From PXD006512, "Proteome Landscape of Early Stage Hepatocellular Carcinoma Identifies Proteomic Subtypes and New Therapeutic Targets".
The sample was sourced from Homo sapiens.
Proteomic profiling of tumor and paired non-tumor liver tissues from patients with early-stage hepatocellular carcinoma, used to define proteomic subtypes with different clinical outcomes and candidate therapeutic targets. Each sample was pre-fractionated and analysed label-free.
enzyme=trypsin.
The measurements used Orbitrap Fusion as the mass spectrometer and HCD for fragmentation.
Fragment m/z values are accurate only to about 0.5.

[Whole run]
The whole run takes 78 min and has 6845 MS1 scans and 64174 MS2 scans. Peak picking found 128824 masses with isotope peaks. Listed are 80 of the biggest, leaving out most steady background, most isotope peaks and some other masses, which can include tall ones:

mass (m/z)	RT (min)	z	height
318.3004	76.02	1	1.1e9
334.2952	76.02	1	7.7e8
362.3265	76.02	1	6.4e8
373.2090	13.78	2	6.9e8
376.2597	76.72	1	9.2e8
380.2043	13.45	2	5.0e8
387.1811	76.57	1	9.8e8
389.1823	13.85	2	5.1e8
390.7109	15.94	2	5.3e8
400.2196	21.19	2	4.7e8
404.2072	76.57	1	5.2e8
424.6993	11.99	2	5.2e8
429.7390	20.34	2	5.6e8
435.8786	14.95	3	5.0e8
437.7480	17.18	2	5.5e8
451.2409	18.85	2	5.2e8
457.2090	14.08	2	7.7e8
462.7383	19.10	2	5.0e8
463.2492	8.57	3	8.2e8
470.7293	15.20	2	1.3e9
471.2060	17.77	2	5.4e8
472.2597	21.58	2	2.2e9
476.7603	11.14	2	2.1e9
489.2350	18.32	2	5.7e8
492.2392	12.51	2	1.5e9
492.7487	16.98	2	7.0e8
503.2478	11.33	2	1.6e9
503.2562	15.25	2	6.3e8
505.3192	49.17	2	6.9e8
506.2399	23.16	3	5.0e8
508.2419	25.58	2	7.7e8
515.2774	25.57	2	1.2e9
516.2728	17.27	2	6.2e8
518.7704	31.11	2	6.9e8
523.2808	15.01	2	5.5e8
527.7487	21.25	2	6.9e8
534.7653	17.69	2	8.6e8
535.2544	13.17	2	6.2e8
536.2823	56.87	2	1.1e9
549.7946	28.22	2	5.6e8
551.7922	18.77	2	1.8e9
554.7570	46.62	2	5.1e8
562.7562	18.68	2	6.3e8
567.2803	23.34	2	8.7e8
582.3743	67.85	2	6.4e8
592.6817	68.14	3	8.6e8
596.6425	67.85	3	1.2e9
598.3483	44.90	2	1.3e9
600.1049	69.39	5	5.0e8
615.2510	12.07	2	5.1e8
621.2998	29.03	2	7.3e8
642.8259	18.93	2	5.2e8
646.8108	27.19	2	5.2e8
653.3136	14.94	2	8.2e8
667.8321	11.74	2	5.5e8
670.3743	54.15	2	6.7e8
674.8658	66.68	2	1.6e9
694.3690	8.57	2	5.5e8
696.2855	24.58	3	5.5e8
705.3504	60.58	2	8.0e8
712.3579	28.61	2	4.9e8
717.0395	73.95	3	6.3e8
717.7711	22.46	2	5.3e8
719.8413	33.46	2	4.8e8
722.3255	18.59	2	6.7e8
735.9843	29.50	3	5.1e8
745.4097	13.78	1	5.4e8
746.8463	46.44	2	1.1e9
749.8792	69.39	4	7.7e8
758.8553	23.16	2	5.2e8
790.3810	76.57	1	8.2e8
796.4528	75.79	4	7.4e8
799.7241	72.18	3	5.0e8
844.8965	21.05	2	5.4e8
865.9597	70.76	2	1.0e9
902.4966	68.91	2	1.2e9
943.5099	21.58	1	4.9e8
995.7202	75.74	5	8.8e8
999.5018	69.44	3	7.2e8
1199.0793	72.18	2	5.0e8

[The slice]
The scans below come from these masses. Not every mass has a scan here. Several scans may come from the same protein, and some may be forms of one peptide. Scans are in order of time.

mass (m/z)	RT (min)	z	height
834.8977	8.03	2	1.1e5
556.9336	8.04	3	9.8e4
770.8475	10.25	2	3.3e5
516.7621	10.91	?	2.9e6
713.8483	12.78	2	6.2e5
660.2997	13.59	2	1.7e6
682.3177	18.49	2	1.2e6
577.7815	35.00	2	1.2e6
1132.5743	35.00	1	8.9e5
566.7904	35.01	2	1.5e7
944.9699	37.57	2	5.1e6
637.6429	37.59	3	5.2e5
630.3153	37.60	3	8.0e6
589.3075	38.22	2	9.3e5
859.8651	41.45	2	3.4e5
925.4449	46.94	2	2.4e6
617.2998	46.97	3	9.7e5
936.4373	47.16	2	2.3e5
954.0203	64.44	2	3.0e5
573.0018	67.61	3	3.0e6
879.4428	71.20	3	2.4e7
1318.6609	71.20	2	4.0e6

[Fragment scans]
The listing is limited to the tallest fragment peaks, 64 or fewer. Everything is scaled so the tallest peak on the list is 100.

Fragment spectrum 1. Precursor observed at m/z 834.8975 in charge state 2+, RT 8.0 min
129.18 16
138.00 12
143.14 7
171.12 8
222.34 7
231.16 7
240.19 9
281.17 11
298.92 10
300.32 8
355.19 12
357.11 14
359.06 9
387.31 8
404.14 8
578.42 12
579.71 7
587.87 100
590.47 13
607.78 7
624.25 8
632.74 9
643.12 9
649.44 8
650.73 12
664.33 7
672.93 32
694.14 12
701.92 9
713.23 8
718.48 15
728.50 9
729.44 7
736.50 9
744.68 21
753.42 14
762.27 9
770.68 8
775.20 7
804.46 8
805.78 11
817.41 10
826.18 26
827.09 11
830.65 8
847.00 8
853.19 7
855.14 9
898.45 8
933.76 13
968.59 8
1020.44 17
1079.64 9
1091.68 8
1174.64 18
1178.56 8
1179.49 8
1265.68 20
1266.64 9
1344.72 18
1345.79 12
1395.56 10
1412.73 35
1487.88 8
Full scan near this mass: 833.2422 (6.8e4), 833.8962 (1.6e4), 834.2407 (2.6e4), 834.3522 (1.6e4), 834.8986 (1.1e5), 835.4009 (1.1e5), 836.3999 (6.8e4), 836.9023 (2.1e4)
Peaks accounted for: y5+ at 590.47, y6+ +Q at 718.48, y9+ +SSQ at 1020.44, y10+ +A at 1091.68, y11+ +S at 1178.56, y12+ +S at 1265.68, y13+ +F at 1412.73, b5+ at 578.42, b6+ +A at 649.44, b7+ +S at 736.50, b10+ +SQQ at 1079.64, y1-H2O+ at 129.18, b2-NH3+ at 240.19, b3-NH3+ or y3-H2O+ at 387.31, precursor-H2O++ at 826.18, y12+ iso1 at 1266.64
Top candidate: KQFSSASSQQGQEEK, probability 99%

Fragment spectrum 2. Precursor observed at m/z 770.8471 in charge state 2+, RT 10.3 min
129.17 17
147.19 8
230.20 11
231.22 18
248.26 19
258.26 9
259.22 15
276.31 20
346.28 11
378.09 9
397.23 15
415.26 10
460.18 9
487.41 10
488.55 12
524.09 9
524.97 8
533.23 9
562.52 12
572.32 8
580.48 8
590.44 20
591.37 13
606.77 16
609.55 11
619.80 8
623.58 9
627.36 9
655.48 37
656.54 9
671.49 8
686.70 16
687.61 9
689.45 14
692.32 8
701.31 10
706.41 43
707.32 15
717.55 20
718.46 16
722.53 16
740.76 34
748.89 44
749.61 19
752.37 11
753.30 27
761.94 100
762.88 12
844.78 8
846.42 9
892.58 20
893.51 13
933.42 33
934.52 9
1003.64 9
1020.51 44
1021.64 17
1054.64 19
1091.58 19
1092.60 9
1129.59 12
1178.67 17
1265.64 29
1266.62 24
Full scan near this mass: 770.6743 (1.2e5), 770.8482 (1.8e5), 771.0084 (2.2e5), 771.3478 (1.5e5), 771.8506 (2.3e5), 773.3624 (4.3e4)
Relative to scan 1, this peptide measures about 128.10 Da lighter. The peaks in common include that scan's y6+, y9+, y10+ and y11+.
Peaks accounted for: y1+ +K at 147.19, y4+ +QEE at 533.23, y6+ +QG at 718.46, y7+ +Q at 846.42, y8+ +S at 933.42, y9+ +S at 1020.51, y10+ +A at 1091.58, y11+ +S at 1178.67, y1-H2O+ at 129.17, y5-H2O+ at 572.32, b3-NH3+ at 346.28, a2+ at 248.26, b2-H2O+ or y2-H2O+ at 258.26, b2-NH3+ or y2-NH3+ at 259.22, y2+ or b2+ at 276.31, y5+ or b6-H2O+ at 590.44, y12+ or b12+ at 1265.64, precursor-H2O++ at 761.94, y9+ iso1 at 1021.64, y10+ iso1 at 1092.60
Top candidate: QFSSASSQQGQEEK, probability 99%

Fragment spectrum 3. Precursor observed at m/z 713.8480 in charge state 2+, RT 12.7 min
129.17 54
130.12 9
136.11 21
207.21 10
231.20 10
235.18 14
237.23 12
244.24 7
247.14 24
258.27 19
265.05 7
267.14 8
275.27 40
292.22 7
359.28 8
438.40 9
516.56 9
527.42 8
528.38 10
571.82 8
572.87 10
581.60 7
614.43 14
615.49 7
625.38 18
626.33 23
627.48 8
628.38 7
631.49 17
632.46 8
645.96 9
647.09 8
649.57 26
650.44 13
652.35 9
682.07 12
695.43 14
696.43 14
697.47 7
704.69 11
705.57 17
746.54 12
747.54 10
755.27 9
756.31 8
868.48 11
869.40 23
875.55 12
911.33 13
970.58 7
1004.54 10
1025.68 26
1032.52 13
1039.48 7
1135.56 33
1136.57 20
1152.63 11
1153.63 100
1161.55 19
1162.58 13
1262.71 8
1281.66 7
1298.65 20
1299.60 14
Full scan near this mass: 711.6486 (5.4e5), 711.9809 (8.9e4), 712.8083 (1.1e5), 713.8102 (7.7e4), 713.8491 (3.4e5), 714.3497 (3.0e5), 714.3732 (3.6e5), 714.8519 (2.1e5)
Peaks accounted for: y2+ +KK at 275.27, y5+ +DQL at 631.49, y6+ +N(+0.98) at 746.54, y7+ +E at 875.55, y7++ at 438.40, y8+ +E at 1004.54, y9+ +M at 1135.56, y10+ +Y at 1298.65, b2+ +KY at 292.22, b7+ at 911.33, b8+ +Q at 1039.48, b9+ +L at 1152.63, y1-H2O+ at 129.17, y2-NH3+ at 258.27, y5-NH3+ at 614.43, y10-NH3+ at 1281.66, b10-H2O+ at 1262.71, Imm-Y at 136.11, y5-NH3+ iso1 at 615.49, y5+ iso1 at 632.46, y9+ iso1 at 1136.57, y10+ iso1 at 1299.60
Top candidate: KYMEEN(+0.98)DQLKK, probability 95%

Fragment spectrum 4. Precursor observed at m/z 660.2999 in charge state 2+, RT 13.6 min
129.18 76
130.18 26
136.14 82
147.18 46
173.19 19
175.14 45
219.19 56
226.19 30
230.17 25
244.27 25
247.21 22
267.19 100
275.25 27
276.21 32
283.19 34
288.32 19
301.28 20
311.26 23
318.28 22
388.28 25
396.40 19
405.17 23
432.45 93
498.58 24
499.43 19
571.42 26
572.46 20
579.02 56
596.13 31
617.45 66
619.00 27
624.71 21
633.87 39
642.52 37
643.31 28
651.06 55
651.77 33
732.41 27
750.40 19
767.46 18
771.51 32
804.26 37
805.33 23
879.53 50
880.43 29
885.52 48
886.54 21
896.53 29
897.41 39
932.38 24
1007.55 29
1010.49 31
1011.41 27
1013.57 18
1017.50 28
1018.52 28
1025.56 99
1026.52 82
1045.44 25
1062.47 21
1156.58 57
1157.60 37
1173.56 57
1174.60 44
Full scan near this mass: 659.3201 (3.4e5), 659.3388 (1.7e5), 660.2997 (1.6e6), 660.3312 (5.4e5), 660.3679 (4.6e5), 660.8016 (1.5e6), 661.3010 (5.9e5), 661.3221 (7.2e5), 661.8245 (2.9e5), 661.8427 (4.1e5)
Relative to scan 3, this peptide measures about 107.10 Da lighter. Recurring here: scan 3's y2+. Moved by the same mass: that scan's b7+ to 804.26 (b6+ here), b8+ to 932.38 (b7+ here), b9+ to 1045.44 (b8+ here).
Peaks accounted for: y1+ +K at 147.18, y2+ +K at 275.25, y3+ +L at 388.28, y6+ +ND(+21.98)Q at 767.46, y7+ +E at 896.53, y8+ +E at 1025.56, y9+ +M at 1156.58, y9++ at 579.02, b6+ at 804.26, b7+ +Q at 932.38, b8+ +L at 1045.44, b9+ +K at 1173.56, y1-H2O+ at 129.18, y5-H2O++ at 318.28, y6-NH3+ at 750.40, y8-H2O+ at 1007.55, a2+ at 267.19, a8+ at 1017.50, precursor-H2O++ at 651.06, b6+ iso1 at 805.33, y8+ iso1 at 1026.52, y9+ iso1 at 1157.60, b9+ iso1 at 1174.60
Top candidate: YMEENDQLKK plus a sodium ion in place of a proton (+21.982 Da), site not determined, probability 90%

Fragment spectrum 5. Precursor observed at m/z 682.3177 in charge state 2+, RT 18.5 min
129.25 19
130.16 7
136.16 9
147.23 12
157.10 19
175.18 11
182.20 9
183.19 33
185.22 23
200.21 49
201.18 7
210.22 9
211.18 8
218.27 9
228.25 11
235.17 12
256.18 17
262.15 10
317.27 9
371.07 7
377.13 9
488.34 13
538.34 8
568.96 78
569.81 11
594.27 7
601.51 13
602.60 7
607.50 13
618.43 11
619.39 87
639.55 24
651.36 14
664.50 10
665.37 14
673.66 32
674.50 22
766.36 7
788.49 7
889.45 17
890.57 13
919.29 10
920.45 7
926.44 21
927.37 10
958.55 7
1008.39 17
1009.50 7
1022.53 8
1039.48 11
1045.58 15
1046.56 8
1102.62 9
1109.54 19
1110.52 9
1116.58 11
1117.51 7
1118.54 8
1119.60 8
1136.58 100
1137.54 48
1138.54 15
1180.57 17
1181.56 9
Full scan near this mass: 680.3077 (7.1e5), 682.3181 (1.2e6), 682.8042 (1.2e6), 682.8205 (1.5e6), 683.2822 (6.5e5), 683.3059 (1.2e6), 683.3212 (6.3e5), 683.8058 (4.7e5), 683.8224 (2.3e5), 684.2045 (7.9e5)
Peaks accounted for: y1+ +K at 147.23, y2+ +A at 218.27, y7+ at 766.36, y8+ +C(+57.02) at 926.44, y9+ +I at 1039.48, y10+ +P at 1136.58, y10++ at 568.96, y11++ +V at 618.43, b2+ +QV at 228.25, y1-H2O+ at 129.25, y9-NH3+ at 1022.53, b2-H2O+ at 210.22, a2+ at 200.21, y10-H2O+ or a10+ at 1118.54, precursor-H2O++ at 673.66, y8+ iso1 at 927.37, y10+ iso1 at 1137.54
Top candidate: QVPIC(+57.02)GDQPEAK with a sodium ion in place of a proton (+21.982 Da) (unlocalised), probability 90%

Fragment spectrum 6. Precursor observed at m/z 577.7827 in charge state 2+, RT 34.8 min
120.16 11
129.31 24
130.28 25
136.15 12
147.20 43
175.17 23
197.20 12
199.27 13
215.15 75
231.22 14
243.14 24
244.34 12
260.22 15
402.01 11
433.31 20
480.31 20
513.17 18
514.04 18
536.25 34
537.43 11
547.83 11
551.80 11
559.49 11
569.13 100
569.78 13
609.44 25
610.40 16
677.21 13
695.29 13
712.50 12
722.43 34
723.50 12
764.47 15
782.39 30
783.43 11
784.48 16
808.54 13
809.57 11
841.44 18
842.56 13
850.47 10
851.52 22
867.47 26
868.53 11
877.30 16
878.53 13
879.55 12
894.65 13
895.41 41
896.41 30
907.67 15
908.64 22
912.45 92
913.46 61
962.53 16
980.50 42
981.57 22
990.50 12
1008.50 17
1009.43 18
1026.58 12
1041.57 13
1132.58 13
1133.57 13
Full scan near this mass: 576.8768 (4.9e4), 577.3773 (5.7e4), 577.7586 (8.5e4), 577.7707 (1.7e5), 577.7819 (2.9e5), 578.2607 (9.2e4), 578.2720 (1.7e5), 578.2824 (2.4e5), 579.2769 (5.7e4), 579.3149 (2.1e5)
Peaks accounted for: y1+ +K at 147.20, y2+ +L at 260.22, y6+ at 712.50, y7+ +E at 841.44, y8+ +A at 912.45, b2+ +EL at 243.14, b6+ at 695.29, b7+ +S at 782.39, b8+ +I at 895.41, b9+ +L at 1008.50, b6-H2O+ at 677.21, b8-H2O+ at 877.30, b9-H2O+ at 990.50, a2+ at 215.15, precursor-H2O++ at 569.13, b7+ iso1 at 783.43, y7+ iso1 at 842.56, b8+ iso1 at 896.41, y8+ iso1 at 913.46
Top candidate: ELAEDDSILK with a sodium ion in place of a proton (+21.982 Da) (unlocalised), probability 90%

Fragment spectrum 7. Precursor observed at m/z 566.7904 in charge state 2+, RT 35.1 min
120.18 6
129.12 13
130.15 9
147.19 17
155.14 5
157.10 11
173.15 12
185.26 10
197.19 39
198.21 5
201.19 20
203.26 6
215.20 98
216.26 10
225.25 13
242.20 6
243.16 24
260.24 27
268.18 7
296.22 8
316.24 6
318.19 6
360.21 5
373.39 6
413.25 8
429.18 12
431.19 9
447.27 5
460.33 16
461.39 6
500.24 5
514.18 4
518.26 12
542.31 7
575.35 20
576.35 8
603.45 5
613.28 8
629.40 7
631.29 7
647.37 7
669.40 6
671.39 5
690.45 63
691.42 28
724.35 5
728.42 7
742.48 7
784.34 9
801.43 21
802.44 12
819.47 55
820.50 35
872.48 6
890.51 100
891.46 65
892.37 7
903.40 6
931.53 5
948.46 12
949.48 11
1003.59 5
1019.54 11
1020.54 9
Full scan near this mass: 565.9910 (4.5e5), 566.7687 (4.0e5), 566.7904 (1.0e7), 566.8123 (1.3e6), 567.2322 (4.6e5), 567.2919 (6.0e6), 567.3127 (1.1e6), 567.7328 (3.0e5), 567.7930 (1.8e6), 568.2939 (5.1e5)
Against scan 6, the neutral mass is about 21.98 Da lighter. Shared peaks include scan 6's b2+, y1+ and y2+. Shifted by that mass: scan 6's y6+ to 690.45, y7+ to 819.47, y8+ to 890.51.
Peaks accounted for: y1+ +K at 147.19, y2+ +L at 260.24, y3+ +I at 373.39, y4+ +S at 460.33, y5+ +D at 575.35, y6+ +D at 690.45, y7+ +E at 819.47, y8+ +A at 890.51, y9+ +L at 1003.59, b2+ +EL at 243.16, y1-H2O+ at 129.12, y2-H2O+ at 242.20, y7-H2O+ at 801.43, y8-H2O+ at 872.48, b2-H2O+ at 225.25, b3-H2O+ at 296.22, b7-H2O+ at 742.48, a2+ at 215.20, y4+ iso1 at 461.39, y5+ iso1 at 576.35, y6+ iso1 at 691.42, y7+ iso1 at 820.50, y8+ iso1 at 891.46
Top candidate: ELAEDDSILK, probability 99%

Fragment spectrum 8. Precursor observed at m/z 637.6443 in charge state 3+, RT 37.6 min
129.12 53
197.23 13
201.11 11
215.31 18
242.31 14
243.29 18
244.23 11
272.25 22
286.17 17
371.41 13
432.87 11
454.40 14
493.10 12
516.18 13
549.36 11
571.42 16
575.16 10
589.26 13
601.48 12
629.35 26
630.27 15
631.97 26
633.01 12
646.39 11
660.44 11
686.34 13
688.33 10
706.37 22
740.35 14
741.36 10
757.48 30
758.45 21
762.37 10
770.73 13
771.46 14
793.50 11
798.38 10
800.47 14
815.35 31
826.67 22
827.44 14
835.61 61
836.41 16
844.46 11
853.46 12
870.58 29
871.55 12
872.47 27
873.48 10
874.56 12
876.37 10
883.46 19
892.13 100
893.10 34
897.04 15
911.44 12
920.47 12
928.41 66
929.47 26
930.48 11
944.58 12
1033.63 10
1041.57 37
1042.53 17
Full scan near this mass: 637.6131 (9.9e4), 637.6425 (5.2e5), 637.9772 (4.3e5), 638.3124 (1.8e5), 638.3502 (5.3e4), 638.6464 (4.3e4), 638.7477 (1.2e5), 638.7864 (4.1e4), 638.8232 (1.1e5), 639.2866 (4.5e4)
Peaks accounted for: nothing assigned
Top candidate: unknown

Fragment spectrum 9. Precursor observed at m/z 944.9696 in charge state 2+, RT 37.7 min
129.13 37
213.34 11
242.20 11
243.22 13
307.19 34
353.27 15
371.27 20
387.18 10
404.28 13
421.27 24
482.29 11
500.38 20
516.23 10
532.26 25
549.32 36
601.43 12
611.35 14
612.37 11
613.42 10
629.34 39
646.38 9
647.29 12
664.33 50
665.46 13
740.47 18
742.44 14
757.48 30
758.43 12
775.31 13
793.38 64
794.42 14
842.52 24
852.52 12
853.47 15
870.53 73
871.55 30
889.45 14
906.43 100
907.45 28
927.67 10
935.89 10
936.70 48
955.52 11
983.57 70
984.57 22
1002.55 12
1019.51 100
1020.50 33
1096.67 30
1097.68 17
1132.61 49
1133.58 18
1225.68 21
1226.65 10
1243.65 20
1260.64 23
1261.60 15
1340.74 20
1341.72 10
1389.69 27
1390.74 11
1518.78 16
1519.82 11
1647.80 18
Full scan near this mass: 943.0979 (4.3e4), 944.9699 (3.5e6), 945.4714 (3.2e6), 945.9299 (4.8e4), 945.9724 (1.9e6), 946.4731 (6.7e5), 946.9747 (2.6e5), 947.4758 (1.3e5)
Peaks accounted for: y2+ +C(+57.02)K at 307.19, y3+ +N at 421.27, y4+ +Q at 549.32, y5+ +D at 664.33, y6+ +E at 793.38, y7+ +L at 906.43, y8+ +I at 1019.51, y9+ +I at 1132.61, y10+ +Q at 1260.64, y11+ +E at 1389.69, y12+ +E at 1518.78, y13+ +E at 1647.80, b2+ +KL at 242.20, b3+ +E at 371.27, b4+ +E at 500.38, b5+ +E at 629.34, b6+ +Q at 757.48, b7+ +I at 870.53, b8+ +I at 983.57, b9+ +L at 1096.67, b10+ +E at 1225.68, b11+ +D at 1340.74, y1-H2O+ at 129.13, y3-NH3+ at 404.28, y4-NH3+ at 532.26, y5-H2O+ at 646.38, y5-NH3+ at 647.29, y6-H2O+ at 775.31, y7-NH3+ at 889.45, y8-NH3+ at 1002.55, y10-NH3+ at 1243.65, b3-H2O+ at 353.27, b4-H2O+ at 482.29, b5-H2O+ at 611.35, b6-NH3+ at 740.47, b7-H2O+ at 852.52, b7-NH3+ at 853.47, a5+ at 601.43, a7+ at 842.52, precursor-H2O++ at 935.89, y5+ iso1 at 665.46, b6+ iso1 at 758.43, y6+ iso1 at 794.42, b7+ iso1 at 871.55, y7+ iso1 at 907.45, b8+ iso1 at 984.57, y8+ iso1 at 1020.50, b9+ iso1 at 1097.68, y9+ iso1 at 1133.58, b10+ iso1 at 1226.65, y10+ iso1 at 1261.60, b11+ iso1 at 1341.72, y11+ iso1 at 1390.74, y12+ iso1 at 1519.82
Top candidate: KLEEEQIILEDQNC(+57.02)K, probability 99%

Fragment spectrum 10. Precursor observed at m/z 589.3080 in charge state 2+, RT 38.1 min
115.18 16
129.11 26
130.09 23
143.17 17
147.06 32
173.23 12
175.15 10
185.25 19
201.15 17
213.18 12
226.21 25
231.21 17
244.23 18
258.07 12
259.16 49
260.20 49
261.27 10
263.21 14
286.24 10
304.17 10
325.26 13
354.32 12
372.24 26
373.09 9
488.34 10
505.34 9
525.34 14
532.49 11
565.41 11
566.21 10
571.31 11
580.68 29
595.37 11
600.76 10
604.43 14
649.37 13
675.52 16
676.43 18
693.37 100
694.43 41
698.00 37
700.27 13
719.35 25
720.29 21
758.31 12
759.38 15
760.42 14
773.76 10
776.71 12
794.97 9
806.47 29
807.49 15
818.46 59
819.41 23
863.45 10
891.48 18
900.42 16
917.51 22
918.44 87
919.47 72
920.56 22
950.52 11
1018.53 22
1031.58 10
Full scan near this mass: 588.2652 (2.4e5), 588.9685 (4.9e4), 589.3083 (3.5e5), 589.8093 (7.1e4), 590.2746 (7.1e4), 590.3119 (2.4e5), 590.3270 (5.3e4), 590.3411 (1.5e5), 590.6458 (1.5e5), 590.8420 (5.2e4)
Peaks accounted for: y1+ +K at 147.06, y4+ +QD(+21.98)I at 525.34, y6+ +PA at 693.37, y7+ +L at 806.47, b2+ +EE at 259.16, b3+ +L at 372.24, b8+ at 918.44, y1-H2O+ at 129.11, b8-H2O+ at 900.42, a2+ at 231.21, b9+ or y9-NH3+ at 1031.58, b3+ iso1 at 373.09, y6+ iso1 at 694.43, y7+ iso1 at 807.49
Top candidate: EELLPAQDIK, carrying a sodium ion in place of a proton (+21.982 Da) at an undetermined site, probability 90%

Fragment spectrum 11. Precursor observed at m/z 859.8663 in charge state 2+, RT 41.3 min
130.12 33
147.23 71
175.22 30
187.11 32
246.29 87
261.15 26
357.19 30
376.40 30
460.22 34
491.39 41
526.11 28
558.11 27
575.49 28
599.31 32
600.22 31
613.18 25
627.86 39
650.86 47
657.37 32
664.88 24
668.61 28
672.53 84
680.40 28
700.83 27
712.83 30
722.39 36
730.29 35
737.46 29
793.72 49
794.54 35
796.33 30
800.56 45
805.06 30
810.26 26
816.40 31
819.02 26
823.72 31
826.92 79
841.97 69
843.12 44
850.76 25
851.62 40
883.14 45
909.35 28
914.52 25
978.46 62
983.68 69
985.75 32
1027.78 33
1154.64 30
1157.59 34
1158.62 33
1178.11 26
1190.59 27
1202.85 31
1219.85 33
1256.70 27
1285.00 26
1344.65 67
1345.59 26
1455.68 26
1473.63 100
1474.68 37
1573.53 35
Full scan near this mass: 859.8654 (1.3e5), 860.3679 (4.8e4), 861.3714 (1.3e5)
Peaks accounted for: nothing assigned
Top candidate: unidentified

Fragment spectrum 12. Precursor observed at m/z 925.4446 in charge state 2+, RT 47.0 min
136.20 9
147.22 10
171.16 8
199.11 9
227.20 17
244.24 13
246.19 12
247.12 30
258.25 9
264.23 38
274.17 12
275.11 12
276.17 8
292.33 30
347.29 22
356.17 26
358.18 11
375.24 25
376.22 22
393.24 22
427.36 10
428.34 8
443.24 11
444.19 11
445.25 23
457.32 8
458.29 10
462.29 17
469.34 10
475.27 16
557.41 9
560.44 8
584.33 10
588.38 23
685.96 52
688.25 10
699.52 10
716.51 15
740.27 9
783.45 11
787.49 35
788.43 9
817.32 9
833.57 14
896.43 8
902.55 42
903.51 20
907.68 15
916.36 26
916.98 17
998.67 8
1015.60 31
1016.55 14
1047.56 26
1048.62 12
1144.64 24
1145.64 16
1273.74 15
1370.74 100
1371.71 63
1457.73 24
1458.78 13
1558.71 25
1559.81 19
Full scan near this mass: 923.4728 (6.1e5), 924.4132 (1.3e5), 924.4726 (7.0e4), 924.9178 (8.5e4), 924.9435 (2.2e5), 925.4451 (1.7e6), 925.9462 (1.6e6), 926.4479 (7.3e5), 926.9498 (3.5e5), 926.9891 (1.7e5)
Peaks accounted for: y1+ +K at 147.22, y2+ +E at 276.17, y3+ +A at 347.29, y4+ +Q at 475.27, y5+ +L at 588.38, y6+ +Q at 716.51, y7+ +A at 787.49, y8+ +D at 902.55, y9+ +I at 1015.60, y10+ +E at 1144.64, y11+ +E at 1273.74, y12+ +P at 1370.74, y12++ at 685.96, y13+ +S at 1457.73, y14+ +T at 1558.71, b2+ +QY at 292.33, b3+ +T at 393.24, y2-H2O+ at 258.25, y4-H2O+ at 457.32, y4-NH3+ at 458.29, y6-NH3+ at 699.52, y9-NH3+ at 998.67, b2-H2O+ at 274.17, b2-NH3+ at 275.11, b3-H2O+ at 375.24, b4-H2O+ at 462.29, b6-H2O+ at 688.25, b7-H2O+ at 817.32, a2+ at 264.23, precursor-H2O++ at 916.36, Imm-Y at 136.20, y7+ iso1 at 788.43, y8+ iso1 at 903.51, y9+ iso1 at 1016.55, y10+ iso1 at 1145.64, y12+ iso1 at 1371.71, y13+ iso1 at 1458.78, y14+ iso1 at 1559.81
Top candidate: QYTSPEEIDAQLQAEK, probability 99%

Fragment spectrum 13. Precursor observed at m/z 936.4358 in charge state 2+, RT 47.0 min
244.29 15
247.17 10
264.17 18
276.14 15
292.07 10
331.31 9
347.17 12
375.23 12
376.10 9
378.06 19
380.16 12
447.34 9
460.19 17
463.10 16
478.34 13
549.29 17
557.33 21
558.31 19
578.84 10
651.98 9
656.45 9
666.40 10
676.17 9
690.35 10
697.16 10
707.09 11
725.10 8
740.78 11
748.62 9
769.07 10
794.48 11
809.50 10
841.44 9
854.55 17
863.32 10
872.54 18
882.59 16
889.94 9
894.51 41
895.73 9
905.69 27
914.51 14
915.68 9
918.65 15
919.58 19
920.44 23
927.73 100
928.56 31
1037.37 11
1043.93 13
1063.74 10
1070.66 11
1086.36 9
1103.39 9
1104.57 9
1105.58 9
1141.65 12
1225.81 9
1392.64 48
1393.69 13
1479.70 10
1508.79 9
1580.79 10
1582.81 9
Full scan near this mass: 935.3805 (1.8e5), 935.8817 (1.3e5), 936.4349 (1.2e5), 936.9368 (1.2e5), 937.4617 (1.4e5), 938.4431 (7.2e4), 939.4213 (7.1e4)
Peaks accounted for: nothing assigned
Top candidate: unassigned

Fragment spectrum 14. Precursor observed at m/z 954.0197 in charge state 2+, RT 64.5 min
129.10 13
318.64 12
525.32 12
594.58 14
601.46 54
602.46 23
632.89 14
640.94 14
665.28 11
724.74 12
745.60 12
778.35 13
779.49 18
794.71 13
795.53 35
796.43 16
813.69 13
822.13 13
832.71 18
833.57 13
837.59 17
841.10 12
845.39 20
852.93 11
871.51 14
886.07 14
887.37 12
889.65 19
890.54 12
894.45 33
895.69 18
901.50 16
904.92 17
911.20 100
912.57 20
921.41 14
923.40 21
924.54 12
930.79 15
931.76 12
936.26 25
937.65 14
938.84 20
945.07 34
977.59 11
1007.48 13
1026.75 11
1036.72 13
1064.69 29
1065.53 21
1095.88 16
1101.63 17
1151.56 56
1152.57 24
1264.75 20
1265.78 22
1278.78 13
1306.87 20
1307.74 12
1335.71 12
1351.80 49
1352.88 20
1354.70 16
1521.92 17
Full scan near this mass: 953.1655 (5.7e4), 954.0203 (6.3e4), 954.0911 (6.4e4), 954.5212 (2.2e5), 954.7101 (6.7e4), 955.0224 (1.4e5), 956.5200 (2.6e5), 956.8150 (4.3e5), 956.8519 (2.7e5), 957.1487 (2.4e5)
Peaks accounted for: y5+ at 601.46, y6+ +H(+57.02) at 795.53, y7+ +V at 894.45, y9+ +GL at 1064.69, y10+ +S at 1151.56, y11+ +L at 1264.75, y11++ at 632.89, y12+ +S at 1351.80, y14+ +GL at 1521.92, b2+ +AG at 129.10, b14+ at 1306.87, a14+ at 1278.78, precursor-H2O++ at 945.07, y5+ iso1 at 602.46, y6+ iso1 at 796.43, y9+ iso1 at 1065.53, y10+ iso1 at 1152.57, b14+ iso1 at 1307.74, y12+ iso1 at 1352.88
Top candidate: AGLGSGLSLSGLVH(+57.02)PELSR, probability 75%; or anything else, probability 25%

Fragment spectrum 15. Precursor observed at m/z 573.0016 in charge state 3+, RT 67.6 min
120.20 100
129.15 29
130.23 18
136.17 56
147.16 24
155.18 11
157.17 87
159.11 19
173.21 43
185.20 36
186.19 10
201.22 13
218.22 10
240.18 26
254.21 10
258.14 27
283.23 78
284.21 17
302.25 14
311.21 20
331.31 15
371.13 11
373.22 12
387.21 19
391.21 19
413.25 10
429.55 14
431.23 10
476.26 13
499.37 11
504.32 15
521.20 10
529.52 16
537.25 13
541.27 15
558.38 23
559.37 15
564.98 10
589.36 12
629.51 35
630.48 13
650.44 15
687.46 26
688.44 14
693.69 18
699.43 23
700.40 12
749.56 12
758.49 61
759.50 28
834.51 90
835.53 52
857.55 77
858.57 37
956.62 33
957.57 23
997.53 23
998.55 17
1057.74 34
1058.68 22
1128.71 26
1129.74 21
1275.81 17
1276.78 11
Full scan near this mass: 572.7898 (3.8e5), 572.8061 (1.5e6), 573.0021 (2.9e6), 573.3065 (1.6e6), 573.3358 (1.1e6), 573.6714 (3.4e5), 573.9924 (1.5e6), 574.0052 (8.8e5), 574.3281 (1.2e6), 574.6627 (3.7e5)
Peaks accounted for: y1+ +K at 147.16, y3+ +LI at 373.22, y4+ +K(+57.02) at 558.38, y5+ +A at 629.51, y6+ +E at 758.49, y7+ +V at 857.55, y7++ at 429.55, y8+ +V at 956.62, y9+ +T at 1057.74, y9++ at 529.52, y10+ +A at 1128.71, y10++ at 564.98, y11+ +F at 1275.81, b2+ +AL at 185.20, b5+ +EQF at 589.36, y1-H2O+ at 129.15, a2+ at 157.17, Imm-F at 120.20, y5+ iso1 at 630.48, y6+ iso1 at 759.50, y7+ iso1 at 858.57, y8+ iso1 at 957.57, y9+ iso1 at 1058.68, y10+ iso1 at 1129.74, y11+ iso1 at 1276.78
Top candidate: ALEQFATVVEAK(+57.02)LIK, probability 70%; or anything else, probability 30%

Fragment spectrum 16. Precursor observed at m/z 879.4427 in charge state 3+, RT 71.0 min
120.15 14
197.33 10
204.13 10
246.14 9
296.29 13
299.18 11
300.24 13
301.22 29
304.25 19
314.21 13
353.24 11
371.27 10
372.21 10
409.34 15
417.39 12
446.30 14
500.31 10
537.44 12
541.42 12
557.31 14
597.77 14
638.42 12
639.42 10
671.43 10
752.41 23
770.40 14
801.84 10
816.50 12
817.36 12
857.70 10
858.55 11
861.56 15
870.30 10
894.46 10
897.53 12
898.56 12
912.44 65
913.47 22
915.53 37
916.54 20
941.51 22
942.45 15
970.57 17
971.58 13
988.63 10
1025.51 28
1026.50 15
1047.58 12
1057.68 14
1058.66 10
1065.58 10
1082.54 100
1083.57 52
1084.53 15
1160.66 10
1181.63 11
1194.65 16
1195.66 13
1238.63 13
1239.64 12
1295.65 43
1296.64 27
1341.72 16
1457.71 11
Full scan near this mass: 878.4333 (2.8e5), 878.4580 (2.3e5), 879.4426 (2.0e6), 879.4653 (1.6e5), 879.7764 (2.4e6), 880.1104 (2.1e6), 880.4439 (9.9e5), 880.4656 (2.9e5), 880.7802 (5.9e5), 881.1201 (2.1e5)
Peaks accounted for: y2+ +AR at 246.14, y3+ +Y at 409.34, y4+ +Q at 537.44, y5+ +T at 638.42, y6+ +N at 752.41, y7+ +C(+57.02) at 912.44, y8+ +L at 1025.51, y9+ +G at 1082.54, y10+ +V at 1181.63, y11+ +G at 1238.63, y12+ +G at 1295.65, y16++ at 861.56, b3+ +ELG at 300.24, b4+ +A at 371.27, b8+ at 816.50, b9+ +V at 915.53, b13+ at 1341.72, b13++ at 671.43, y7-H2O+ at 894.46, b4-H2O+ at 353.24, b5-H2O+ at 500.31, b6-H2O+ at 557.31, b9-H2O+ at 897.53, b9-NH3+ at 898.56, Imm-F at 120.15, y7+ iso1 at 913.47, b9+ iso1 at 916.54, y8+ iso1 at 1026.50, y9+ iso1 at 1083.57, y11+ iso1 at 1239.64, y12+ iso1 at 1296.64
Top candidate: ELGAFGLQVPSELGGVGLC(+57.02)NTQYAR, probability 99%

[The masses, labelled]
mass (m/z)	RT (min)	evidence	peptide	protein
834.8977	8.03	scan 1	KQFSSASSQQGQEEK	EIF2B3
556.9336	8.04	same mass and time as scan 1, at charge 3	KQFSSASSQQGQEEK	EIF2B3
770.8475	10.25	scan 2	QFSSASSQQGQEEK	EIF2B3
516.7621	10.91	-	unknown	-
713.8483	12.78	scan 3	KYMEEN(+0.98)DQLKK	BCAP31
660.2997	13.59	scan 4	YMEENDQLKK and a sodium ion in place of a proton (+21.982 Da), position not fixed by the fragments	BCAP31
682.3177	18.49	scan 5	QVPIC(+57.02)GDQPEAK and a sodium ion in place of a proton (+21.982 Da), position not fixed by the fragments	STEAP3 (or a close relative)
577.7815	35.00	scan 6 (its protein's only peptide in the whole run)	ELAEDDSILK plus a sodium ion in place of a proton (+21.982 Da), site not determined	ATP5ME (rests on one peptide)
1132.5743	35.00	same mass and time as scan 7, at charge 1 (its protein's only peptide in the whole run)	ELAEDDSILK	ATP5ME (rests on one peptide)
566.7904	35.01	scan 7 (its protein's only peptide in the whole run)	ELAEDDSILK	ATP5ME (rests on one peptide)
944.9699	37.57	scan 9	KLEEEQIILEDQNC(+57.02)K	MYH9
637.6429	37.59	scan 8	unknown	-
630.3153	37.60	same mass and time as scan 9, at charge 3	KLEEEQIILEDQNC(+57.02)K	MYH9
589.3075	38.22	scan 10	EELLPAQDIK with a sodium ion in place of a proton (+21.982 Da) (unlocalised)	CFB
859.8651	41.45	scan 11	unknown	-
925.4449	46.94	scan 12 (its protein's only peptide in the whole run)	QYTSPEEIDAQLQAEK	PDAP1 (rests on one peptide)
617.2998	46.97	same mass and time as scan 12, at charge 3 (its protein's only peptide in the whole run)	QYTSPEEIDAQLQAEK	PDAP1 (rests on one peptide)
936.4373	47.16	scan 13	unknown	-
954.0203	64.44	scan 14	AGLGSGLSLSGLVH(+57.02)PELSR (uncertain)	ACADVL, if the peptide is right
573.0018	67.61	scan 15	ALEQFATVVEAK(+57.02)LIK (uncertain)	ACADVL, if the peptide is right
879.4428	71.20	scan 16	ELGAFGLQVPSELGGVGLC(+57.02)NTQYAR	ACADVL
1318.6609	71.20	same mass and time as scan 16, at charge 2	ELGAFGLQVPSELGGVGLC(+57.02)NTQYAR	ACADVL

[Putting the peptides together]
- Scans 1 and 2: 2 peptides of Translation initiation factor eIF2B subunit gamma (EIF2B3, Q9NR50). These scans cover residues 235-249 of its 452 residues.
- Scans 3 and 4: 2 peptides of B-cell receptor-associated protein 31 (BCAP31, P51572). These scans cover residues 149-159 of its 246 residues.